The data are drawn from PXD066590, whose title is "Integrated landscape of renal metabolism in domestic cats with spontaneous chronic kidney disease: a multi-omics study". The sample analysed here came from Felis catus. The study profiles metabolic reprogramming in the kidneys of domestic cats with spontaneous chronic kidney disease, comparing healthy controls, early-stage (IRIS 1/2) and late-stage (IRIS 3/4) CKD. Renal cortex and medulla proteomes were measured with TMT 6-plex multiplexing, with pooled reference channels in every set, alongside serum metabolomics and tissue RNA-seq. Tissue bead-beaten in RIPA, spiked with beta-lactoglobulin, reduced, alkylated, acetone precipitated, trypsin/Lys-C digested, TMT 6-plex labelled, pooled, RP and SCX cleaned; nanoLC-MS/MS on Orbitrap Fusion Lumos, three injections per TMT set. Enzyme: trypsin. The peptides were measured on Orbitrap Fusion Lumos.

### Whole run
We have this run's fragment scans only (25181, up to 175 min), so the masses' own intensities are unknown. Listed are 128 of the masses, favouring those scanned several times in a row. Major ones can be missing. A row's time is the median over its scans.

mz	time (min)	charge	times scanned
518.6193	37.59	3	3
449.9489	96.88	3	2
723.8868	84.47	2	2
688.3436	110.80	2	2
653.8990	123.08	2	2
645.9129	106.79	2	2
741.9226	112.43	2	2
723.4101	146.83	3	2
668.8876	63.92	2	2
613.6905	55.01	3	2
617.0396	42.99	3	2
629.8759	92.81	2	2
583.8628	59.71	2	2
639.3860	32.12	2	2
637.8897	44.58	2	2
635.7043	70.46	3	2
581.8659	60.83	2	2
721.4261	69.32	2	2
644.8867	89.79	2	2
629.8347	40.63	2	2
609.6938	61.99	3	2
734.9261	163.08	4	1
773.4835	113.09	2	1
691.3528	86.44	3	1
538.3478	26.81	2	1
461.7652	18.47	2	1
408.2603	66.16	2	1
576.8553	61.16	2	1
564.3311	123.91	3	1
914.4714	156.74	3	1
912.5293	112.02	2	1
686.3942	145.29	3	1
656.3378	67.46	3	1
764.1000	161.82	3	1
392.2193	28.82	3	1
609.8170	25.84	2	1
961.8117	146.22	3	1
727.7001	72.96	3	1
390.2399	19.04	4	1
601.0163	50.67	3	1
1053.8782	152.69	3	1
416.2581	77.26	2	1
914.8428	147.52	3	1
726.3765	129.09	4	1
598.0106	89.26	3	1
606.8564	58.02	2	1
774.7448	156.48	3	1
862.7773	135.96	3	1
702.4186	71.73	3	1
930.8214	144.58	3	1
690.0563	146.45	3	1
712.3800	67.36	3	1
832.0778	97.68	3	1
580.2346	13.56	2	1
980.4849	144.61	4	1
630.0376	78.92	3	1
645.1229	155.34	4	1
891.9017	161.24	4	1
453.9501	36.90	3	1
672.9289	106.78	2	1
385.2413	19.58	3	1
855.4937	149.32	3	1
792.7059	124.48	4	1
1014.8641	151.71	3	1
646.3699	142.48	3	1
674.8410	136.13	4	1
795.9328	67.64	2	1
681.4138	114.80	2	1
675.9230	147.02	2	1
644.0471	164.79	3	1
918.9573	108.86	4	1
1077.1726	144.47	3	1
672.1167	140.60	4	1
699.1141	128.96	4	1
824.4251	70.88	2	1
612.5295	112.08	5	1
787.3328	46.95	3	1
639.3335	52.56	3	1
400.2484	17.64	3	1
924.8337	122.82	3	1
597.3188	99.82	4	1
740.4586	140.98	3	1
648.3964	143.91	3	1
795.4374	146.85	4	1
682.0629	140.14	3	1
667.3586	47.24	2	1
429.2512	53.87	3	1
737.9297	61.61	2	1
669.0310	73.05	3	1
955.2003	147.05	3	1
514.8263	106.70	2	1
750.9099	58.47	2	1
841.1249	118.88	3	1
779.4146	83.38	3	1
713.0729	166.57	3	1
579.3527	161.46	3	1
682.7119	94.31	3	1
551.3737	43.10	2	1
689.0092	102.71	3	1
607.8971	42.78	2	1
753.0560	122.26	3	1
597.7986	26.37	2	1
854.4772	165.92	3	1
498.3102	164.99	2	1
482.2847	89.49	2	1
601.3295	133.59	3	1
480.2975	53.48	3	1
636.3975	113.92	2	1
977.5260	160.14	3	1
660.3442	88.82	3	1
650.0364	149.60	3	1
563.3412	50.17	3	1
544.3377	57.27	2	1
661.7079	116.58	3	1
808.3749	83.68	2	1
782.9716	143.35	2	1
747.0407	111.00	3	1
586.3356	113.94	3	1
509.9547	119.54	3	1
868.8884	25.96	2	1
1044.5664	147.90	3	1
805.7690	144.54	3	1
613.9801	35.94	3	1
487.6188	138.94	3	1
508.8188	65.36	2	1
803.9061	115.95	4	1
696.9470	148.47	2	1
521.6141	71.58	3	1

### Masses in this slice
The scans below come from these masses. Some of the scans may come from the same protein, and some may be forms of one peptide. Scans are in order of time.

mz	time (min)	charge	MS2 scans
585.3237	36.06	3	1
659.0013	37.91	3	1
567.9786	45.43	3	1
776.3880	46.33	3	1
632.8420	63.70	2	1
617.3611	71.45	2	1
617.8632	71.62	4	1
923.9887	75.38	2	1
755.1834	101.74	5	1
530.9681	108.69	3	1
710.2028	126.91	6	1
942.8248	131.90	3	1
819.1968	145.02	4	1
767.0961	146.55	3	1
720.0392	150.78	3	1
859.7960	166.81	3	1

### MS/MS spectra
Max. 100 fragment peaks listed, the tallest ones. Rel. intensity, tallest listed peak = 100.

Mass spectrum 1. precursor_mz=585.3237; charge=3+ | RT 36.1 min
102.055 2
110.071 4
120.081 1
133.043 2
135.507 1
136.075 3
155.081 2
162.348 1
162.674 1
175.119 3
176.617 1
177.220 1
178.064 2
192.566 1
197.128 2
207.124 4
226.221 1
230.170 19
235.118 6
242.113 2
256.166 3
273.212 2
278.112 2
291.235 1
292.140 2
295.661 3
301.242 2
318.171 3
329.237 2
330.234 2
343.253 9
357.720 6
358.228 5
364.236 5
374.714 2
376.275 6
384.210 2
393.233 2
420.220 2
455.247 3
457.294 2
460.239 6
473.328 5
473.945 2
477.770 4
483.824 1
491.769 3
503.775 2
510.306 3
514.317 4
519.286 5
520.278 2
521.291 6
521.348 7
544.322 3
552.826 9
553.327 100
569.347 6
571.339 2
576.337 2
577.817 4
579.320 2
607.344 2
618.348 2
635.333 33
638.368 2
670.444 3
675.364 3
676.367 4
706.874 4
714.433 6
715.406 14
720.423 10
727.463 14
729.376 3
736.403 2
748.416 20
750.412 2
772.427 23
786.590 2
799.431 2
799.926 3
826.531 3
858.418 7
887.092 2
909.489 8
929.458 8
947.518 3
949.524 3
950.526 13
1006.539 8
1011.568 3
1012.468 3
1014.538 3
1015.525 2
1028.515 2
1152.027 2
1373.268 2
Peaks accounted for: 110.071: Imm-H, 136.075: Imm-Y, 175.119: y1, 230.170: whole tag, 256.166: internal-VVG, 292.140: internal-PHG, 330.234: a1, 358.228: b1, 420.220: y4, 455.247: y9 2+, 491.769: b6 2+, 503.775: y10 2+, 519.286: y5, 520.278: b7 2+, 521.291: b2, 579.320: precursor-H2O 3+, 607.344: a3, 635.333: b3, 715.406: y7, 720.423: a4, 748.416: b4, 772.427: y8, 909.489: y9, 1006.539: y10
Suggested sequence: [TMT6plex]-QYNIPHGPVVGSTR [almost certain]
Protein: LEM domain-containing protein (EMD, A0ABI7VTM4)

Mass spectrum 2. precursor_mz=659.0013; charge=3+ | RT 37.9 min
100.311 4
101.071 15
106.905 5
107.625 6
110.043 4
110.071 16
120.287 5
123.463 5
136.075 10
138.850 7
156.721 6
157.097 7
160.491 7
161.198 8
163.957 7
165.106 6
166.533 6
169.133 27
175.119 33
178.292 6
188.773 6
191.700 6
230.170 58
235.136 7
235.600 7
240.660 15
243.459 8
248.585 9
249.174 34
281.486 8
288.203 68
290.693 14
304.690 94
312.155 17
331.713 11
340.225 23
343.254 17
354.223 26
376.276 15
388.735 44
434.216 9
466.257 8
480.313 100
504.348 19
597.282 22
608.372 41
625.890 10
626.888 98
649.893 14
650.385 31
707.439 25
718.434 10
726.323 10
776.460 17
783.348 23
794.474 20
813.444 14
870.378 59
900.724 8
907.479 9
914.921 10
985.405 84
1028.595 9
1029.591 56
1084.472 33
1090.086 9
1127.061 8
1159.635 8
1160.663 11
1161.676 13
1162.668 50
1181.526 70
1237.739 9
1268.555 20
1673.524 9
Peaks accounted for: 101.071: Imm-Q, 110.071: Imm-H, 136.075: Imm-Y, 175.119: y1, 230.170: whole tag, 240.660: b2 2+, 304.690: b3 2+, 312.155: internal-PVD, 343.254: b1, 354.223: b4 2+, 388.735: b5-H2O 2+, 434.216: y3, 480.313: b2, 597.282: y4, 608.372: b3, 707.439: b4, 726.323: y5, 776.460: b5-H2O, 783.348: y6, 794.474: b5, 870.378: y7, 985.405: y8, 1084.472: y9, 1181.526: y10, 1268.555: y11
Suggested sequence: [TMT6plex]-LHQVSPVDSGEYVC[Carbamidomethyl]R [almost certain]
Protein: Heparan sulfate proteoglycan 2 (HSPG2, A0ABI8AJ26)

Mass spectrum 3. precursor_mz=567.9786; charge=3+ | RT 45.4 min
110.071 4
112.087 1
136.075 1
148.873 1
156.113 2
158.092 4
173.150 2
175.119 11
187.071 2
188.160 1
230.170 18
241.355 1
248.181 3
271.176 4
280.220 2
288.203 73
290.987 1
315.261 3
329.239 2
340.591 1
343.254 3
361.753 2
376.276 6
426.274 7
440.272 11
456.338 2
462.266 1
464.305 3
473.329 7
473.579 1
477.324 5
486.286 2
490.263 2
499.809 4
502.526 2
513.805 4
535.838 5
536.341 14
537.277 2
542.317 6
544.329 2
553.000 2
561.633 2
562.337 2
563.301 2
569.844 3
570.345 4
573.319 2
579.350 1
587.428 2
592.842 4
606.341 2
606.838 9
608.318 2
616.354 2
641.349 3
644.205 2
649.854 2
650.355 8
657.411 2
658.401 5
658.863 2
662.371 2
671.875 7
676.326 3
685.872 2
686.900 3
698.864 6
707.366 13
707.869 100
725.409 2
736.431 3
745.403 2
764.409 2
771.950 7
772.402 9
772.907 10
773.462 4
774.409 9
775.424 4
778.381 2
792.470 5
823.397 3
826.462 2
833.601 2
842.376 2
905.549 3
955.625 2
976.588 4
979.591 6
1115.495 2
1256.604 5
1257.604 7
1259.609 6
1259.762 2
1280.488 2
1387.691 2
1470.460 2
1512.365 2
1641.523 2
Peaks accounted for: 112.087: Imm-R-NH3, 136.075: Imm-Y, 158.092: y1-NH3, 175.119: y1, 187.071: internal-GE, 230.170: whole tag, 271.176: y2-NH3, 288.203: y2, 440.272: b3 2+, 490.263: y4, 513.805: b4 2+, 542.317: b5 2+, 587.428: b1, 606.838: b6 2+, 641.349: b7-H2O 2+, 650.355: b7 2+, 676.326: y6, 698.864: b8-H2O 2+, 707.869: b8 2+, 764.409: b9 2+, 823.397: y7, 1115.495: y9
Suggested sequence: [TMT6plex]-K[TMT6plex]YEFGESDLR [almost certain]
Protein: AAA+ ATPase domain-containing protein (DYNC1H1, A0ABI7XU61)

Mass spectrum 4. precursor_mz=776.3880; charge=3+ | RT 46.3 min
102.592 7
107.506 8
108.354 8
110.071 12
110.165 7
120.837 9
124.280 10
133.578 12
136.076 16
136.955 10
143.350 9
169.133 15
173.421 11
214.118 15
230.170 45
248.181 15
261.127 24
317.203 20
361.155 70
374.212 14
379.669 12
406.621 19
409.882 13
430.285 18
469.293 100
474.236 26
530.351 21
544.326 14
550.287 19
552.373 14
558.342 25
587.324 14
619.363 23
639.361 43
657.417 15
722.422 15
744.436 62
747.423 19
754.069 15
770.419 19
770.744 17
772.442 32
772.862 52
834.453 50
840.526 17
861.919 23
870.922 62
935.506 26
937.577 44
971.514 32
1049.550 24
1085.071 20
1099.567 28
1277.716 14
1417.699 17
Peaks accounted for: nothing assigned
Suggested sequence: unknown

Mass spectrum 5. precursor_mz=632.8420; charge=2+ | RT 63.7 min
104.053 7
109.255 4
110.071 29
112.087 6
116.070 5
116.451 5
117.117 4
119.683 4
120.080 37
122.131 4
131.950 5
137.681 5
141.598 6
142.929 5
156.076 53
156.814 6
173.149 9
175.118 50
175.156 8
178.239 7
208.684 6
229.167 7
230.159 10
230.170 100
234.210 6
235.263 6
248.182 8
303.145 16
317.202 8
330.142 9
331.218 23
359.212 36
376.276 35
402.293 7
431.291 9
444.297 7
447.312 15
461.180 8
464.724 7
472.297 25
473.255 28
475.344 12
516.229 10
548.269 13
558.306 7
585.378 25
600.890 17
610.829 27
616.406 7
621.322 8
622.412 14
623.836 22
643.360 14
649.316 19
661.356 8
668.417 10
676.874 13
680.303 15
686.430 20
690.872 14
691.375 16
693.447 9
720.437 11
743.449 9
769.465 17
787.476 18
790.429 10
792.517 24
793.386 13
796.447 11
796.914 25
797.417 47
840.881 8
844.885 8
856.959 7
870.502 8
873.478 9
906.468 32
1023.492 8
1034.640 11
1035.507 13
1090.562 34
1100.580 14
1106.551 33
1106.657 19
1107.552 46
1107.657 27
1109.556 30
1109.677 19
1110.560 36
Peaks accounted for: 104.053: Imm-M, 112.087: Imm-R-NH3, 175.118: y1, 230.170: whole tag, 330.142: y3-NH3, 331.218: a1, 359.212: b1, 444.297: a2, 461.180: y4-NH3, 472.297: b2, 585.378: b3, 623.836: precursor-H2O 2+, 668.417: b4-H2O, 680.303: y6, 686.430: b4, 769.465: b5-H2O, 787.476: b5, 793.386: y7, 906.468: y8, 1090.562: b8
Suggested sequence: [TMT6plex]-ELLTTMGDR [almost certain]
Protein: EF-hand domain-containing protein (COX11, A0ABI7WII9)

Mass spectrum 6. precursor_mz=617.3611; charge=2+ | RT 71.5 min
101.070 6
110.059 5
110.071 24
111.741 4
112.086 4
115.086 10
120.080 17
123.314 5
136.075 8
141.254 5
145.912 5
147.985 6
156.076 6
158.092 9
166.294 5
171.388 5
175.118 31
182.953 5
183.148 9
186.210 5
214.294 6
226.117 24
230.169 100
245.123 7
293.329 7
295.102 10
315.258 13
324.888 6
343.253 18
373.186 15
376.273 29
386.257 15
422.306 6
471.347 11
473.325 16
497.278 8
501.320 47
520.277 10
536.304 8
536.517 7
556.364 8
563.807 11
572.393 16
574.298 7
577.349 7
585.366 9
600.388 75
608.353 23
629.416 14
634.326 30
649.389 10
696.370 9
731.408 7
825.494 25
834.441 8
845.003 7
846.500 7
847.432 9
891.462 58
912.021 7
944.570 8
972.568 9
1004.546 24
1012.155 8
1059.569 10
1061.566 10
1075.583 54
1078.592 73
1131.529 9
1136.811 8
Peaks accounted for: 101.070: Imm-Q, 112.086: Imm-R-NH3, 120.080: Imm-F, 158.092: y1-NH3, 175.118: y1, 230.169: whole tag, 245.123: y2-NH3, 315.258: a1, 343.253: b1, 373.186: internal-PQF, 473.325: a3, 501.320: b3, 572.393: a4, 600.388: b4, 608.353: precursor-H2O 2+, 634.326: y5, 825.494: b6, 834.441: y7, 891.462: y8, 944.570: a7, 972.568: b7
Suggested sequence: [TMT6plex]-LGTVPQFSR [almost certain]
Protein: Heparan sulfate proteoglycan 2 (HSPG2, A0ABI8AJ26)

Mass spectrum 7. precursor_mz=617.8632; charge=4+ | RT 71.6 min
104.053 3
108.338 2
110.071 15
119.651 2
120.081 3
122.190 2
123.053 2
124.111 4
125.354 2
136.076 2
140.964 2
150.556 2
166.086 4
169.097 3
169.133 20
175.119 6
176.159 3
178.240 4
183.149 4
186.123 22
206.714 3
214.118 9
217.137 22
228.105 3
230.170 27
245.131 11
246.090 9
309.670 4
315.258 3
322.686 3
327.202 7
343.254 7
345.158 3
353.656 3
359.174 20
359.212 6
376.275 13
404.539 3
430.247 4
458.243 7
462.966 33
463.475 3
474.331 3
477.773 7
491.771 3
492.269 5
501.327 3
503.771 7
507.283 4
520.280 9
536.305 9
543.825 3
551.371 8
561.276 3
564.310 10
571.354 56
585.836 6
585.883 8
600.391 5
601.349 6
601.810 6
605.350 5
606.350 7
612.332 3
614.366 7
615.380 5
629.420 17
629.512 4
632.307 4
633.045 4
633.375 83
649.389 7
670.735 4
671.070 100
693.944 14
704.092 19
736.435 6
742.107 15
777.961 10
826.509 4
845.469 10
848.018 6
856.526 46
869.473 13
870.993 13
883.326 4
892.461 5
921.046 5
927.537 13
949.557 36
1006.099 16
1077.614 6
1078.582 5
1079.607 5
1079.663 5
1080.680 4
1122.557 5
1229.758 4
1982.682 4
Peaks accounted for: 104.053: Imm-M, 186.123: internal-NV-CO, 214.118: internal-NV, 217.137: a2, 230.170: whole tag, 245.131: b2, 246.090: internal-MN, 327.202: internal-NVI, 345.158: internal-MNV, 359.174: b3, 376.275: y1, 430.247: a4, 458.243: b4, 462.966: y8 3+, 474.331: y4 2+, 551.371: y6 2+, 571.354: y11 3+, 614.366: y12 3+, 629.420: y7 2+, 633.375: y13 3+, 671.070: y14 3+, 693.944: y8 2+, 704.092: y15 3+, 742.107: y16 3+, 848.018: y11-NH3 2+, 856.526: y11 2+, 921.046: y12 2+, 949.557: y13 2+, 1006.099: y14 2+
Suggested sequence: IMNVIGEPIDERGPIK[TMT6plex]TK[TMT6plex] [almost certain]
Protein: ATP synthase subunit beta (ATP5F1B, A0ABI7XJT4)

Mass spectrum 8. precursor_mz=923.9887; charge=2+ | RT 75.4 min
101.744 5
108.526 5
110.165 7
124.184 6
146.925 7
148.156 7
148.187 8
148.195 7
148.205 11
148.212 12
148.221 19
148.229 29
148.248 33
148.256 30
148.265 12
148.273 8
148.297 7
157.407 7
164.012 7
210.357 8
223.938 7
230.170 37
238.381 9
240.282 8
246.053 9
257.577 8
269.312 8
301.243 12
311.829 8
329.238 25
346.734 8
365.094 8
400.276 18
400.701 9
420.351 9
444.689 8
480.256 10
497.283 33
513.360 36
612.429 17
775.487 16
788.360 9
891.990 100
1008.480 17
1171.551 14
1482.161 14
Peaks accounted for: 230.170: whole tag, 301.243: a1, 329.238: b1, 400.276: b2, 480.256: y5-NH3, 497.283: y5, 513.360: b3, 612.429: b4, 775.487: b5, 891.990: precursor-CH4SO 2+, 1008.480: y10-CH4SO, 1171.551: y11-CH4SO
Suggested sequence: [TMT6plex]-VALVYGQM[Oxidation]NEPPGAR [highly likely]
Protein: ATP synthase subunit beta (ATP5F1B, A0ABI7XJT4)

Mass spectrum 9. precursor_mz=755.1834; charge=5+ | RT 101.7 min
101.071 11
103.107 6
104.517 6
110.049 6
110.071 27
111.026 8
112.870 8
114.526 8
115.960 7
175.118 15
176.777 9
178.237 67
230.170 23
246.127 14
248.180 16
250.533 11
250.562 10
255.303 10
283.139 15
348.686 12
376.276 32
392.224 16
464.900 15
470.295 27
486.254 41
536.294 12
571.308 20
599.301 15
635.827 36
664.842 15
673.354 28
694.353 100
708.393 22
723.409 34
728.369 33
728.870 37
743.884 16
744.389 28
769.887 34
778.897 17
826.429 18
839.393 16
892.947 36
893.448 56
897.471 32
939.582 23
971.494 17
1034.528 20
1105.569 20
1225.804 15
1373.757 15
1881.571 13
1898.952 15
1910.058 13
Peaks accounted for: 101.071: Imm-Q, 110.071: Imm-H, 175.118: y1, 230.170: whole tag, 283.139: internal-PGQ, 486.254: b7 2+, 571.308: b9 2+, 599.301: y4, 635.827: b10 2+, 694.353: y12 2+, 728.369: b12 2+, 728.870: b12 2+ 13C, 743.884: y13 2+, 744.389: y13 2+ 13C, 769.887: b13-H2O 2+, 778.897: b13 2+, 826.429: y6, 892.947: b15 2+, 893.448: b15 2+ 13C, 897.471: y7, 971.494: b7, 1034.528: y8, 1105.569: y9
Suggested sequence: [TMT6plex]-IETSSSHVAEGQTLDLNC[Carbamidomethyl]IVPGQAHAQVTWHR via the M+1 peak [highly likely]
Protein: Heparan sulfate proteoglycan 2 (HSPG2, A0ABI8AJ26)

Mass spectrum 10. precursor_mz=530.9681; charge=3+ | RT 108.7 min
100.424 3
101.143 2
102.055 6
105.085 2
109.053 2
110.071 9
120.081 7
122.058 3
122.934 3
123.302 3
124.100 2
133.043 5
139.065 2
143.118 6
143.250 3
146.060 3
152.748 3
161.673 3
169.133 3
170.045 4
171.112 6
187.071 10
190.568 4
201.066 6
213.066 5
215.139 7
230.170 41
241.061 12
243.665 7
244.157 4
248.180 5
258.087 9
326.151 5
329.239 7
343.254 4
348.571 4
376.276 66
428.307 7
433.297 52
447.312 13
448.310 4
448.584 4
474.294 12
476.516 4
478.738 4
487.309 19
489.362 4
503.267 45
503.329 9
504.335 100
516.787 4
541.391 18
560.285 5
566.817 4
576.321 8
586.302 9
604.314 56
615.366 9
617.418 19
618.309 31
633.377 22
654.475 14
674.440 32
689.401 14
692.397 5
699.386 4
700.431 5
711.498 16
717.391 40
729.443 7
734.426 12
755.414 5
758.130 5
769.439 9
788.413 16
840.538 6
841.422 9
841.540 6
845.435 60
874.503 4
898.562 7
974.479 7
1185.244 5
Peaks accounted for: 102.055: Imm-E, 230.170: whole tag, 244.157: y3-NH3 2+, 376.276: y1, 447.312: y2, 487.309: y3-NH3, 504.335: y3, 615.366: y4-H2O, 618.309: b3, 633.377: y4, 788.413: b5, 845.435: b6
Suggested sequence: [TMT6plex]-WSDVAGLEGAK[TMT6plex] [almost certain]
Protein: vesicle-fusing ATPase (VPS4B, A0ABI7X8V3)

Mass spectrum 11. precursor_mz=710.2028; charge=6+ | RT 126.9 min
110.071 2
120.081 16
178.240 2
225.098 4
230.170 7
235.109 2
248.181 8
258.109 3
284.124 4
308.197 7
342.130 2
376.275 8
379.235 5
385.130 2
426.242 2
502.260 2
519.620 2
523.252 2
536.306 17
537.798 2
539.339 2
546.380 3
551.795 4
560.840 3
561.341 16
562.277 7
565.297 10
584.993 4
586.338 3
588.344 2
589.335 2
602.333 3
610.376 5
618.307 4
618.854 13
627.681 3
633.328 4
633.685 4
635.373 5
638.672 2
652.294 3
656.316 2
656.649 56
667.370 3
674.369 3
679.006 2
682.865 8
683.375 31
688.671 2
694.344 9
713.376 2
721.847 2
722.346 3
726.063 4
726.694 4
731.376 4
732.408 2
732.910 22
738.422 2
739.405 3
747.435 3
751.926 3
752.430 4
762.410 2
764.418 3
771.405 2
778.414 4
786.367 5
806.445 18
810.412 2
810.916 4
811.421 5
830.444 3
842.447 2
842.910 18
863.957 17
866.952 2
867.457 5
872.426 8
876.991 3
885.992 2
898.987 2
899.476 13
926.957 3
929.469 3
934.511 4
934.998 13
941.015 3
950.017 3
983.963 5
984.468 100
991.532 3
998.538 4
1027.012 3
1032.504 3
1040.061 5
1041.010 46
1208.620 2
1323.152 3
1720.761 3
Peaks accounted for: 110.071: Imm-H, 120.081: Imm-F, 230.170: whole tag, 258.109: internal-AAD, 284.124: internal-PAD, 308.197: internal-LPP, 376.275: y1, 379.235: internal-PPLA, 536.306: y2, 561.341: y5 2+, 562.277: b12 3+, 565.297: internal-PPLAAD, 602.333: internal-EDK[TMT6plex], 618.307: b14 3+, 618.854: y6 2+, 635.373: y3, 656.649: b15 3+, 674.369: y7-H2O 2+, 683.375: y7 2+, 694.344: b16 3+, 721.847: b10 2+, 722.346: b10 2+ 13C, 726.063: y15 3+, 726.694: b17 3+, 731.376: internal-EDK[TMT6plex]E, 732.910: y8 2+, 764.418: y4, 786.367: b11 2+, 806.445: y9 2+, 842.910: b12 2+, 863.957: y10 2+, 899.476: y11 2+, 926.957: b14 2+, 934.998: y12 2+, 984.468: b15 2+, 991.532: y13 2+, 1032.504: b16-NH3 2+, 1040.061: y14 2+, 1041.010: b16 2+, 1323.152: b22 2+
Suggested sequence: [TMT6plex]-SHC[Carbamidomethyl]ISEVERDELPADLPPLAADFVEDK[TMT6plex]EVC[Carbamidomethyl]K[TMT6plex] [more likely than not]

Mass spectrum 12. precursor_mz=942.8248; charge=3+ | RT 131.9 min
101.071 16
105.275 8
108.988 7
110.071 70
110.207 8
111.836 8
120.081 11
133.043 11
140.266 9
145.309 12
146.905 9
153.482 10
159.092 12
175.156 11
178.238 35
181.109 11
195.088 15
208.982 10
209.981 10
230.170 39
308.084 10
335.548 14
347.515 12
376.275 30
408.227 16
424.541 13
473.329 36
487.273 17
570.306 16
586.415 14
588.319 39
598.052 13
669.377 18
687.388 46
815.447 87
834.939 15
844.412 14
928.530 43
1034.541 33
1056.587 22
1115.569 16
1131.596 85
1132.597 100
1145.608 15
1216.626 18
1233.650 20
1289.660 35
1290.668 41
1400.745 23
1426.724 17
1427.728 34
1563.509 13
Peaks accounted for: 101.071: Imm-Q, 110.071: Imm-H, 120.081: Imm-F, 133.043: Imm-C(cam), 159.092: Imm-W, 195.088: internal-HG, 230.170: whole tag, 487.273: b3, 570.306: b4-H2O, 588.319: b4, 669.377: b5-H2O, 687.388: b5, 815.447: b6, 928.530: b7, 1034.541: y8, 1056.587: b8, 1131.596: y9, 1132.597: y9 13C, 1216.626: b9, 1289.660: y11, 1290.668: y11 13C, 1400.745: b11, 1426.724: y12
Suggested sequence: [TMT6plex]-AGETVQIQC[Carbamidomethyl]LAHGTPPLTFQWSR [almost certain]
Protein: Heparan sulfate proteoglycan 2 (HSPG2, A0ABI8AJ26)

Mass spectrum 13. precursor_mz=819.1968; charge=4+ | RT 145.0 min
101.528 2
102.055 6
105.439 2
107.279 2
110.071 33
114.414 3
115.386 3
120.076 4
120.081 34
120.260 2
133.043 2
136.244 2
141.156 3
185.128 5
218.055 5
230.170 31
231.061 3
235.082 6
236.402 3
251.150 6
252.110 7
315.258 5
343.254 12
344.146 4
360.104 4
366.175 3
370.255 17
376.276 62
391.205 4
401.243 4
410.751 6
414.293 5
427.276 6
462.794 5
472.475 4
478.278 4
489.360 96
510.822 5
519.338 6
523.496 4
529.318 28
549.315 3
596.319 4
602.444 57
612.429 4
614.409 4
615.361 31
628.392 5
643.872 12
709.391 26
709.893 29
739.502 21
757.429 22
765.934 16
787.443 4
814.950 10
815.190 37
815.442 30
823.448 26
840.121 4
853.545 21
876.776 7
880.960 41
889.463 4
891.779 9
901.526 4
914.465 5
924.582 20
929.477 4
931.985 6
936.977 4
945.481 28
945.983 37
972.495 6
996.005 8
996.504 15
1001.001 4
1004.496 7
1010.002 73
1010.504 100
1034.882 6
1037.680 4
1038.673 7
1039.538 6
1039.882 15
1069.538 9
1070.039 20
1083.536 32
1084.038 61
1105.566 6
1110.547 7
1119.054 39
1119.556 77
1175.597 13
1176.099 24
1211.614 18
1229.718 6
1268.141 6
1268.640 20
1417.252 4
Peaks accounted for: 102.055: Imm-E, 110.071: Imm-H, 120.081: Imm-F, 185.128: internal-AL, 230.170: whole tag, 231.061: internal-DD, 251.150: internal-HL, 252.110: internal-NH, 315.258: a1, 343.254: b1, 344.146: internal-DID, 360.104: internal-DDE, 370.255: y4 2+, 376.276: y1, 414.293: b2, 427.276: y5 2+, 462.794: y6 2+, 478.278: internal-NHLI, 489.360: y2, 510.822: y7-NH3 2+, 519.338: y7 2+, 529.318: b3, 602.444: y3, 615.361: b7 2+, 628.392: y9 2+, 643.872: b8 2+, 709.391: b9 2+, 709.893: b9 2+ 13C, 739.502: y4, 757.429: b5, 765.934: b10 2+, 814.950: y12 2+, 823.448: b11 2+, 853.545: y5, 880.960: b12 2+, 924.582: y6, 936.977: b13-NH3 2+, 945.481: b13 2+, 945.983: b13 2+ 13C, 1001.001: b14-H2O 2+, 1010.002: b14 2+, 1010.504: b14 2+ 13C, 1083.536: b15 2+, 1084.038: b15 2+ 13C, 1110.547: b16-NH3 2+, 1119.054: b16 2+, 1119.556: b16 2+ 13C, 1175.597: b17 2+, 1176.099: b17 2+ 13C, 1229.718: b7, 1268.141: b19 2+
Suggested sequence: [TMT6plex]-LADIDK[TMT6plex]DGMLDDEEFALANHLIK[TMT6plex] [almost certain]
Protein: EH domain containing 3 (EHD3, A0ABI7WSP7)

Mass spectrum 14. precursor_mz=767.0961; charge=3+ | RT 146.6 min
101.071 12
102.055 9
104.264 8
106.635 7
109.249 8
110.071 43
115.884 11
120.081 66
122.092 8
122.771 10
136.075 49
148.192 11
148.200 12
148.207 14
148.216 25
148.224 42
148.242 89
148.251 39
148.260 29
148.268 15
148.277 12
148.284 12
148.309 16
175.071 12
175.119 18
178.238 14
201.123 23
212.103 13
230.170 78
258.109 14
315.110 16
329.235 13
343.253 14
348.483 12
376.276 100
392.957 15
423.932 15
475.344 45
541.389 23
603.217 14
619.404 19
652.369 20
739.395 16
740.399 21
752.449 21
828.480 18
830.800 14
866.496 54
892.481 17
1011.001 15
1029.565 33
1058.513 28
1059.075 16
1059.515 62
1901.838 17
Peaks accounted for: 102.055: Imm-E, 110.071: Imm-H, 120.081: Imm-F, 136.075: Imm-Y, 230.170: whole tag, 343.253: b1, 376.276: y1, 475.344: y2, 752.449: b4, 828.480: y5, 866.496: b5, 1029.565: b6
Suggested sequence: [TMT6plex]-IFYVNYLSELSEHVK[TMT6plex] [highly likely]
Protein: Rho GTPase activating protein 1 (ARHGAP1, A0ABI7XRD5)

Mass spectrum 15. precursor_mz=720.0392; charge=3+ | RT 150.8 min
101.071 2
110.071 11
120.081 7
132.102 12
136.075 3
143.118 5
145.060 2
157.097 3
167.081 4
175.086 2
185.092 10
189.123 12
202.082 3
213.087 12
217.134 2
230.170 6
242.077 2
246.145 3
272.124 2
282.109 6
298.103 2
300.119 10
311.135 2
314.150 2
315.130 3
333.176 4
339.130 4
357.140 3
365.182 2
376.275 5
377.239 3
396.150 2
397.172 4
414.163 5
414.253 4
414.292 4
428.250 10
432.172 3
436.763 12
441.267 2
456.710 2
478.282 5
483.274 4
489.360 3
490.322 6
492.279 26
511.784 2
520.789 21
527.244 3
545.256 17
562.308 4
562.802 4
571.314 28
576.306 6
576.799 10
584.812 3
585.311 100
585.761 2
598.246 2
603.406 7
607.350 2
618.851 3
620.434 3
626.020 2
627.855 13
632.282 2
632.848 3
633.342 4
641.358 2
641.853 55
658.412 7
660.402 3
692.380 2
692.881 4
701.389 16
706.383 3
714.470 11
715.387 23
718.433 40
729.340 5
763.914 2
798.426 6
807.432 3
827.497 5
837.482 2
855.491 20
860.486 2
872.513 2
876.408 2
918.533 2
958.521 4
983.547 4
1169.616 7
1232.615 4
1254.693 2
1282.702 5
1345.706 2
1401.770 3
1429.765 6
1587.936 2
Peaks accounted for: 101.071: Imm-Q, 110.071: Imm-H, 120.081: Imm-F, 132.102: y1, 145.060: internal-SG, 157.097: internal-PS-CO, 167.081: internal-PS-H2O, 185.092: internal-PS, 189.123: y2, 202.082: internal-SGG, 213.087: internal-PD, 230.170: whole tag, 246.145: y3, 282.109: internal-SPD-H2O, 300.119: internal-SPD, 315.130: internal-QGE, 333.176: y4, 357.140: internal-PDSG, 377.239: b1, 397.172: internal-PSPD, 414.163: internal-PDSGG, 428.250: b5 2+, 483.274: b6-H2O 2+, 490.322: b2, 492.279: b6 2+, 511.784: b7-H2O 2+, 520.789: b7 2+, 527.244: y6-H2O, 545.256: y6, 576.306: b8-H2O 2+, 576.799: b8-NH3 2+, 585.311: b8 2+, 603.406: b3, 632.282: y7, 632.848: b9-H2O 2+, 633.342: b9-NH3 2+, 641.853: b9 2+, 706.383: b10-H2O 2+, 715.387: b10 2+, 718.433: b4, 729.340: y8, 763.914: b11 2+, 798.426: b12-H2O 2+, 807.432: b12 2+, 827.497: a5, 837.482: b5-H2O, 855.491: b5, 876.408: y9, 983.547: b6, 1169.616: b8, 1282.702: b9, 1401.770: a10, 1429.765: b10
Suggested sequence: [TMT6plex]-FLLDHQGELFPSPDSGGL [almost certain]
Protein: Rho GTPase activating protein 1 (ARHGAP1, A0ABI7XRD5)

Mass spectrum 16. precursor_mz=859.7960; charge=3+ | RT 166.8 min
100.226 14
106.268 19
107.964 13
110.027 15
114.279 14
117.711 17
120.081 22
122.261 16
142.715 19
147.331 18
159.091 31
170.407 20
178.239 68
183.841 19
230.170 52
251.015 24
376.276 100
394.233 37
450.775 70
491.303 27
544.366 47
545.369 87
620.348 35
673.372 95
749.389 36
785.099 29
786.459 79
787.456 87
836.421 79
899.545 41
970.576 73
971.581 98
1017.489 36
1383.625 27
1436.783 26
Peaks accounted for: 230.170: whole tag, 376.276: y1, 491.303: y2, 620.348: y3, 673.372: b4, 749.389: y4, 786.459: b5, 836.421: y5, 899.545: b6, 970.576: b7
Suggested sequence: [TMT6plex]-SLQDIIAILGMDELSEEDK[TMT6plex] [almost certain]
Protein: ATP synthase subunit beta (ATP5F1B, A0ABI7XJT4)

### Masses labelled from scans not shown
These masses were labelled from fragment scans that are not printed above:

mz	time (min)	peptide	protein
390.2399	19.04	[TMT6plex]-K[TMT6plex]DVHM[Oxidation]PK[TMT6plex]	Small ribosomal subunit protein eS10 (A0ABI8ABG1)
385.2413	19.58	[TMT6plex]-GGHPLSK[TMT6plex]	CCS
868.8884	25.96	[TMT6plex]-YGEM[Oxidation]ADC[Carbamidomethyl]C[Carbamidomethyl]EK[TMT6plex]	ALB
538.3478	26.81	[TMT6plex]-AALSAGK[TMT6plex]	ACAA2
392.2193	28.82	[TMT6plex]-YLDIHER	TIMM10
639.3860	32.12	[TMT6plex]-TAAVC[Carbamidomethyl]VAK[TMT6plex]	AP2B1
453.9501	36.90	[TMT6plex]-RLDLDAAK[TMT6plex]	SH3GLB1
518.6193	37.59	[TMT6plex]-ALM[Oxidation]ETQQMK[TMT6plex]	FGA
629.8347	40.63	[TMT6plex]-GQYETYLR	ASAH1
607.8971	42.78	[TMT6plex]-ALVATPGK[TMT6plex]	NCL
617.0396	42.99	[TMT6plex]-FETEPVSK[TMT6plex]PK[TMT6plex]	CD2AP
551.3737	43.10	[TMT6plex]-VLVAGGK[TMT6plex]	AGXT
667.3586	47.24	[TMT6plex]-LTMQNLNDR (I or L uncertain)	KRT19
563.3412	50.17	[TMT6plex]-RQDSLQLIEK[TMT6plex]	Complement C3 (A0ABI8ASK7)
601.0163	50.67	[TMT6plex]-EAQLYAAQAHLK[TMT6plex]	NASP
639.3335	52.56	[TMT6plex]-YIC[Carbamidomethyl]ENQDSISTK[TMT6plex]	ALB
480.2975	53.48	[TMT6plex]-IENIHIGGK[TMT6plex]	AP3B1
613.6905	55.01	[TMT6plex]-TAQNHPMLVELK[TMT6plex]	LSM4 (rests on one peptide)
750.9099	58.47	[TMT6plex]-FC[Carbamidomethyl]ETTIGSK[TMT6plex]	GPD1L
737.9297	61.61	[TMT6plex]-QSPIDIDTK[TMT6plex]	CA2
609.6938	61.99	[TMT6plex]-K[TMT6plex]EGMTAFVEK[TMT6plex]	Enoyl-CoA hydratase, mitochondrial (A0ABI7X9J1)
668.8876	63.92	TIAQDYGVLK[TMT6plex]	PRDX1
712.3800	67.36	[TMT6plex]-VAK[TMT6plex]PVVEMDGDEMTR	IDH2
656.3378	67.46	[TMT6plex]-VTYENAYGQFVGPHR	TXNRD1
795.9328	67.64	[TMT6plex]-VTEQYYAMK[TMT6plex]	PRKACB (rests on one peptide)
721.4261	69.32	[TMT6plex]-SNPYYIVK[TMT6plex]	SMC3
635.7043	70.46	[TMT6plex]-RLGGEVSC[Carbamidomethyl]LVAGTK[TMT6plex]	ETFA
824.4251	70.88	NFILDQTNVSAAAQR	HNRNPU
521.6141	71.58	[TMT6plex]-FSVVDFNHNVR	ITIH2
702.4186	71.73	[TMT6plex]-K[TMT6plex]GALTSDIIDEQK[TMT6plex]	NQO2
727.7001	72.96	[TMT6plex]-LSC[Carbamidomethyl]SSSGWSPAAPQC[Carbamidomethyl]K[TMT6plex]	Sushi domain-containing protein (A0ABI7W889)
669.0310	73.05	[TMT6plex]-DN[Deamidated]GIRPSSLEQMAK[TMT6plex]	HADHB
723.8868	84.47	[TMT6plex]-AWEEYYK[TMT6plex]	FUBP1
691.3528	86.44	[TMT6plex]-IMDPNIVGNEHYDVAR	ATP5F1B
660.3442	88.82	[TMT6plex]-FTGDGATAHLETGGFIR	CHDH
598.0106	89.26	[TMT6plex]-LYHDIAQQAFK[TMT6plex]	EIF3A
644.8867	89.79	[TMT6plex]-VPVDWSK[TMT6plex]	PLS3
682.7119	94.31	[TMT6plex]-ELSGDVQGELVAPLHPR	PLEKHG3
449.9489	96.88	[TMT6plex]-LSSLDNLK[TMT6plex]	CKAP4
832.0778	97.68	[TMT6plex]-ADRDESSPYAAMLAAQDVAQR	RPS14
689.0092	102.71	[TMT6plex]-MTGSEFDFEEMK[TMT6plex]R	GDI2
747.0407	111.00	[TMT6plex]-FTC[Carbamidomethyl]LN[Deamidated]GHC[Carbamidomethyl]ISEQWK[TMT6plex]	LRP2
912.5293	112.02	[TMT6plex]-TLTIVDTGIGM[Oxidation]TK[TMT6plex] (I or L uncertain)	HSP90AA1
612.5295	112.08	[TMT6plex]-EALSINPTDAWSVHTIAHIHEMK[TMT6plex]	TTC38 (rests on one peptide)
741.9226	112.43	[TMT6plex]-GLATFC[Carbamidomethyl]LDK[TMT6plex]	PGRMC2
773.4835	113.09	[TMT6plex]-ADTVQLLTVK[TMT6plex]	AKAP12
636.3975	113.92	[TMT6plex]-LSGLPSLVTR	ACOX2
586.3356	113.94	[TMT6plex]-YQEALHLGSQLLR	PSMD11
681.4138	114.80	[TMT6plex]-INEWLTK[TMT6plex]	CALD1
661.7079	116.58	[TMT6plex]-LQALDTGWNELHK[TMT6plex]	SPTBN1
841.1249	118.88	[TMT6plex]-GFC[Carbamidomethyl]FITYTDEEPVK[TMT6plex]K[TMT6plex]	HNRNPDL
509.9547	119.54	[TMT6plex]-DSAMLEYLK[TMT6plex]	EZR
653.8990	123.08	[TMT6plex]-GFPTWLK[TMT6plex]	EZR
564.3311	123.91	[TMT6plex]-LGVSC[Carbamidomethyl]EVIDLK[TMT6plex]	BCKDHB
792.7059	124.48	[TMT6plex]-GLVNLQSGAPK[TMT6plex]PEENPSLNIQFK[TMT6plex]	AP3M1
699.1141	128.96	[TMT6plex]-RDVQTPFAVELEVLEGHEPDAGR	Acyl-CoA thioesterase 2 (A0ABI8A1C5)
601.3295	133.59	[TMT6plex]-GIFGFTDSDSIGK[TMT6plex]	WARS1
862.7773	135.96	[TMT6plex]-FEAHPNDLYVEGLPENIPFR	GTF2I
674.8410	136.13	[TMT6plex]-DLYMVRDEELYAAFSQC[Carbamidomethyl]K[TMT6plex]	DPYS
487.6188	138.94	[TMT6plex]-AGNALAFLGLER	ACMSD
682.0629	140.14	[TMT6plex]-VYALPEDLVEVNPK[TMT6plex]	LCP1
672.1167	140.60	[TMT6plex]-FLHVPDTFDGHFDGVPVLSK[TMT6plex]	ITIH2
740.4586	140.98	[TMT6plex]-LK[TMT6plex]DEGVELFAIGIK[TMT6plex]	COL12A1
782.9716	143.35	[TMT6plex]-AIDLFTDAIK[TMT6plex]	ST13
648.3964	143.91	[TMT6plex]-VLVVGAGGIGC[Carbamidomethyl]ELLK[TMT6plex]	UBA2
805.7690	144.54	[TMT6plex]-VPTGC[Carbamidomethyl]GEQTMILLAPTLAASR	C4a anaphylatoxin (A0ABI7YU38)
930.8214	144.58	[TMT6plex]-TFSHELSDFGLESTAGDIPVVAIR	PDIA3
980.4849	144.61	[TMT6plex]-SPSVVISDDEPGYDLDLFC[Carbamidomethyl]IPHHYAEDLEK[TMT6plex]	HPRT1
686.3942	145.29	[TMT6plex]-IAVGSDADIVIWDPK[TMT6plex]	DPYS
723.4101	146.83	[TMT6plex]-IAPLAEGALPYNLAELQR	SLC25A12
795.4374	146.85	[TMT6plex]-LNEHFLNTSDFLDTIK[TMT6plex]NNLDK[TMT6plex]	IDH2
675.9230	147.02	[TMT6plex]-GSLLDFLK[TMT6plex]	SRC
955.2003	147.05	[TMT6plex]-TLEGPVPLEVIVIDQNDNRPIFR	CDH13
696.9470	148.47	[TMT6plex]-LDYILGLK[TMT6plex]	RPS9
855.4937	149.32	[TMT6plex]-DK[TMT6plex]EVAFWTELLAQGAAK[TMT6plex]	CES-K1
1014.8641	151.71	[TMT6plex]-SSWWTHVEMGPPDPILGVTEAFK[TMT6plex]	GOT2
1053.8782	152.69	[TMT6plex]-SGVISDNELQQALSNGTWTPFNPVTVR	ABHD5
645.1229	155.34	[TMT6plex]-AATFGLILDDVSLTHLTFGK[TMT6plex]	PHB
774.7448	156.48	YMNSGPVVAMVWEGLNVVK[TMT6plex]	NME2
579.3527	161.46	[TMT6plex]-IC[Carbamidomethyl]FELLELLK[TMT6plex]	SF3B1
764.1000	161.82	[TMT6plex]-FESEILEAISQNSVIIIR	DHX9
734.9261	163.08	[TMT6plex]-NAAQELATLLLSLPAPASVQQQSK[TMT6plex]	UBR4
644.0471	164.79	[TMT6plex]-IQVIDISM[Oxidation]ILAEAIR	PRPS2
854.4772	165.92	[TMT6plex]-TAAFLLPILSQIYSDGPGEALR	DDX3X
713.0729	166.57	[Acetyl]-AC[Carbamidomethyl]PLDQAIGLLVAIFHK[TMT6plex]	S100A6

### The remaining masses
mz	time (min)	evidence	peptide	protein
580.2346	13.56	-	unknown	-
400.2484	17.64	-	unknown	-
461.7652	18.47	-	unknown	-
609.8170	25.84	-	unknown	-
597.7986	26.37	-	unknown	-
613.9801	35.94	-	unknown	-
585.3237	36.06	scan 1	[TMT6plex]-QYNIPHGPVVGSTR	EMD
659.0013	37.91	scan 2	[TMT6plex]-LHQVSPVDSGEYVC[Carbamidomethyl]R	HSPG2
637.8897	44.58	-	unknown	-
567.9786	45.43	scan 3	[TMT6plex]-K[TMT6plex]YEFGESDLR	DYNC1H1
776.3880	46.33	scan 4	unknown	-
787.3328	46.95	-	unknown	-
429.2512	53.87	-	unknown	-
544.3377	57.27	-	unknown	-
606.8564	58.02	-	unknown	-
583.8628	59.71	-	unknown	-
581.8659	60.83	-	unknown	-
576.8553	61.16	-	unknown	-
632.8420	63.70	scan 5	[TMT6plex]-ELLTTMGDR	COX11
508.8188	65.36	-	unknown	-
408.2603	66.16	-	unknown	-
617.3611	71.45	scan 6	[TMT6plex]-LGTVPQFSR	HSPG2
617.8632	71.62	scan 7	IMNVIGEPIDERGPIK[TMT6plex]TK[TMT6plex]	ATP5F1B
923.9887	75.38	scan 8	[TMT6plex]-VALVYGQM[Oxidation]NEPPGAR	ATP5F1B
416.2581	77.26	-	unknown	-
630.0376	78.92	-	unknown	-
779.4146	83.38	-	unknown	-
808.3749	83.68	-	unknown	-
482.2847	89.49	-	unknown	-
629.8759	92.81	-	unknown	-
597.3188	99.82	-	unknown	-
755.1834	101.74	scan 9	[TMT6plex]-IETSSSHVAEGQTLDLNC[Carbamidomethyl]IVPGQAHAQVTWHR via the M+1 peak	HSPG2
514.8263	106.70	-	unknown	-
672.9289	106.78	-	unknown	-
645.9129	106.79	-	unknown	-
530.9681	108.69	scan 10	[TMT6plex]-WSDVAGLEGAK[TMT6plex]	VPS4B
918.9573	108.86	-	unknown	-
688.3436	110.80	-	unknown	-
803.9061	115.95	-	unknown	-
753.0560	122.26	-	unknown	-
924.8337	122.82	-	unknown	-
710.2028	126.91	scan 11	[TMT6plex]-SHC[Carbamidomethyl]ISEVERDELPADLPPLAADFVEDK[TMT6plex]EVC[Carbamidomethyl]K[TMT6plex] (uncertain)	-
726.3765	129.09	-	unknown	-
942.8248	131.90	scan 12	[TMT6plex]-AGETVQIQC[Carbamidomethyl]LAHGTPPLTFQWSR	HSPG2
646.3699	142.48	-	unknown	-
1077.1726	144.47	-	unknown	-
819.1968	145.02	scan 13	[TMT6plex]-LADIDK[TMT6plex]DGMLDDEEFALANHLIK[TMT6plex]	EHD3
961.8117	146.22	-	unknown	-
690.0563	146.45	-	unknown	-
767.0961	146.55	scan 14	[TMT6plex]-IFYVNYLSELSEHVK[TMT6plex]	ARHGAP1
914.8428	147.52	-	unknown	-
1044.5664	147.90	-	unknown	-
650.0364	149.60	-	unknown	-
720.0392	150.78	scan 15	[TMT6plex]-FLLDHQGELFPSPDSGGL	ARHGAP1
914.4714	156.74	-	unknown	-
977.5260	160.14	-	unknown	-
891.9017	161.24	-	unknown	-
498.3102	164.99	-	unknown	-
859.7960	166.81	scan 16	[TMT6plex]-SLQDIIAILGMDELSEEDK[TMT6plex]	ATP5F1B

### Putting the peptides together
- Scans 2, 6, 9 and 12: 4 peptides of Heparan sulfate proteoglycan 2 (HSPG2, A0ABI8AJ26). These scans cover residues 184-192, 2400-2414, 2837-2868 and 3317-3339 of its 4402 residues.
- Scans 7, 8 and 16: 3 peptides of ATP synthase subunit beta (ATP5F1B, A0ABI7XJT4). These scans cover residues 144-161, 265-279 and 433-451 of its 528 residues.
- Scans 14 and 15: 2 peptides of Rho GTPase activating protein 1 (ARHGAP1, A0ABI7XRD5). These scans cover residues 186-200 and 422-439 of its 439 residues.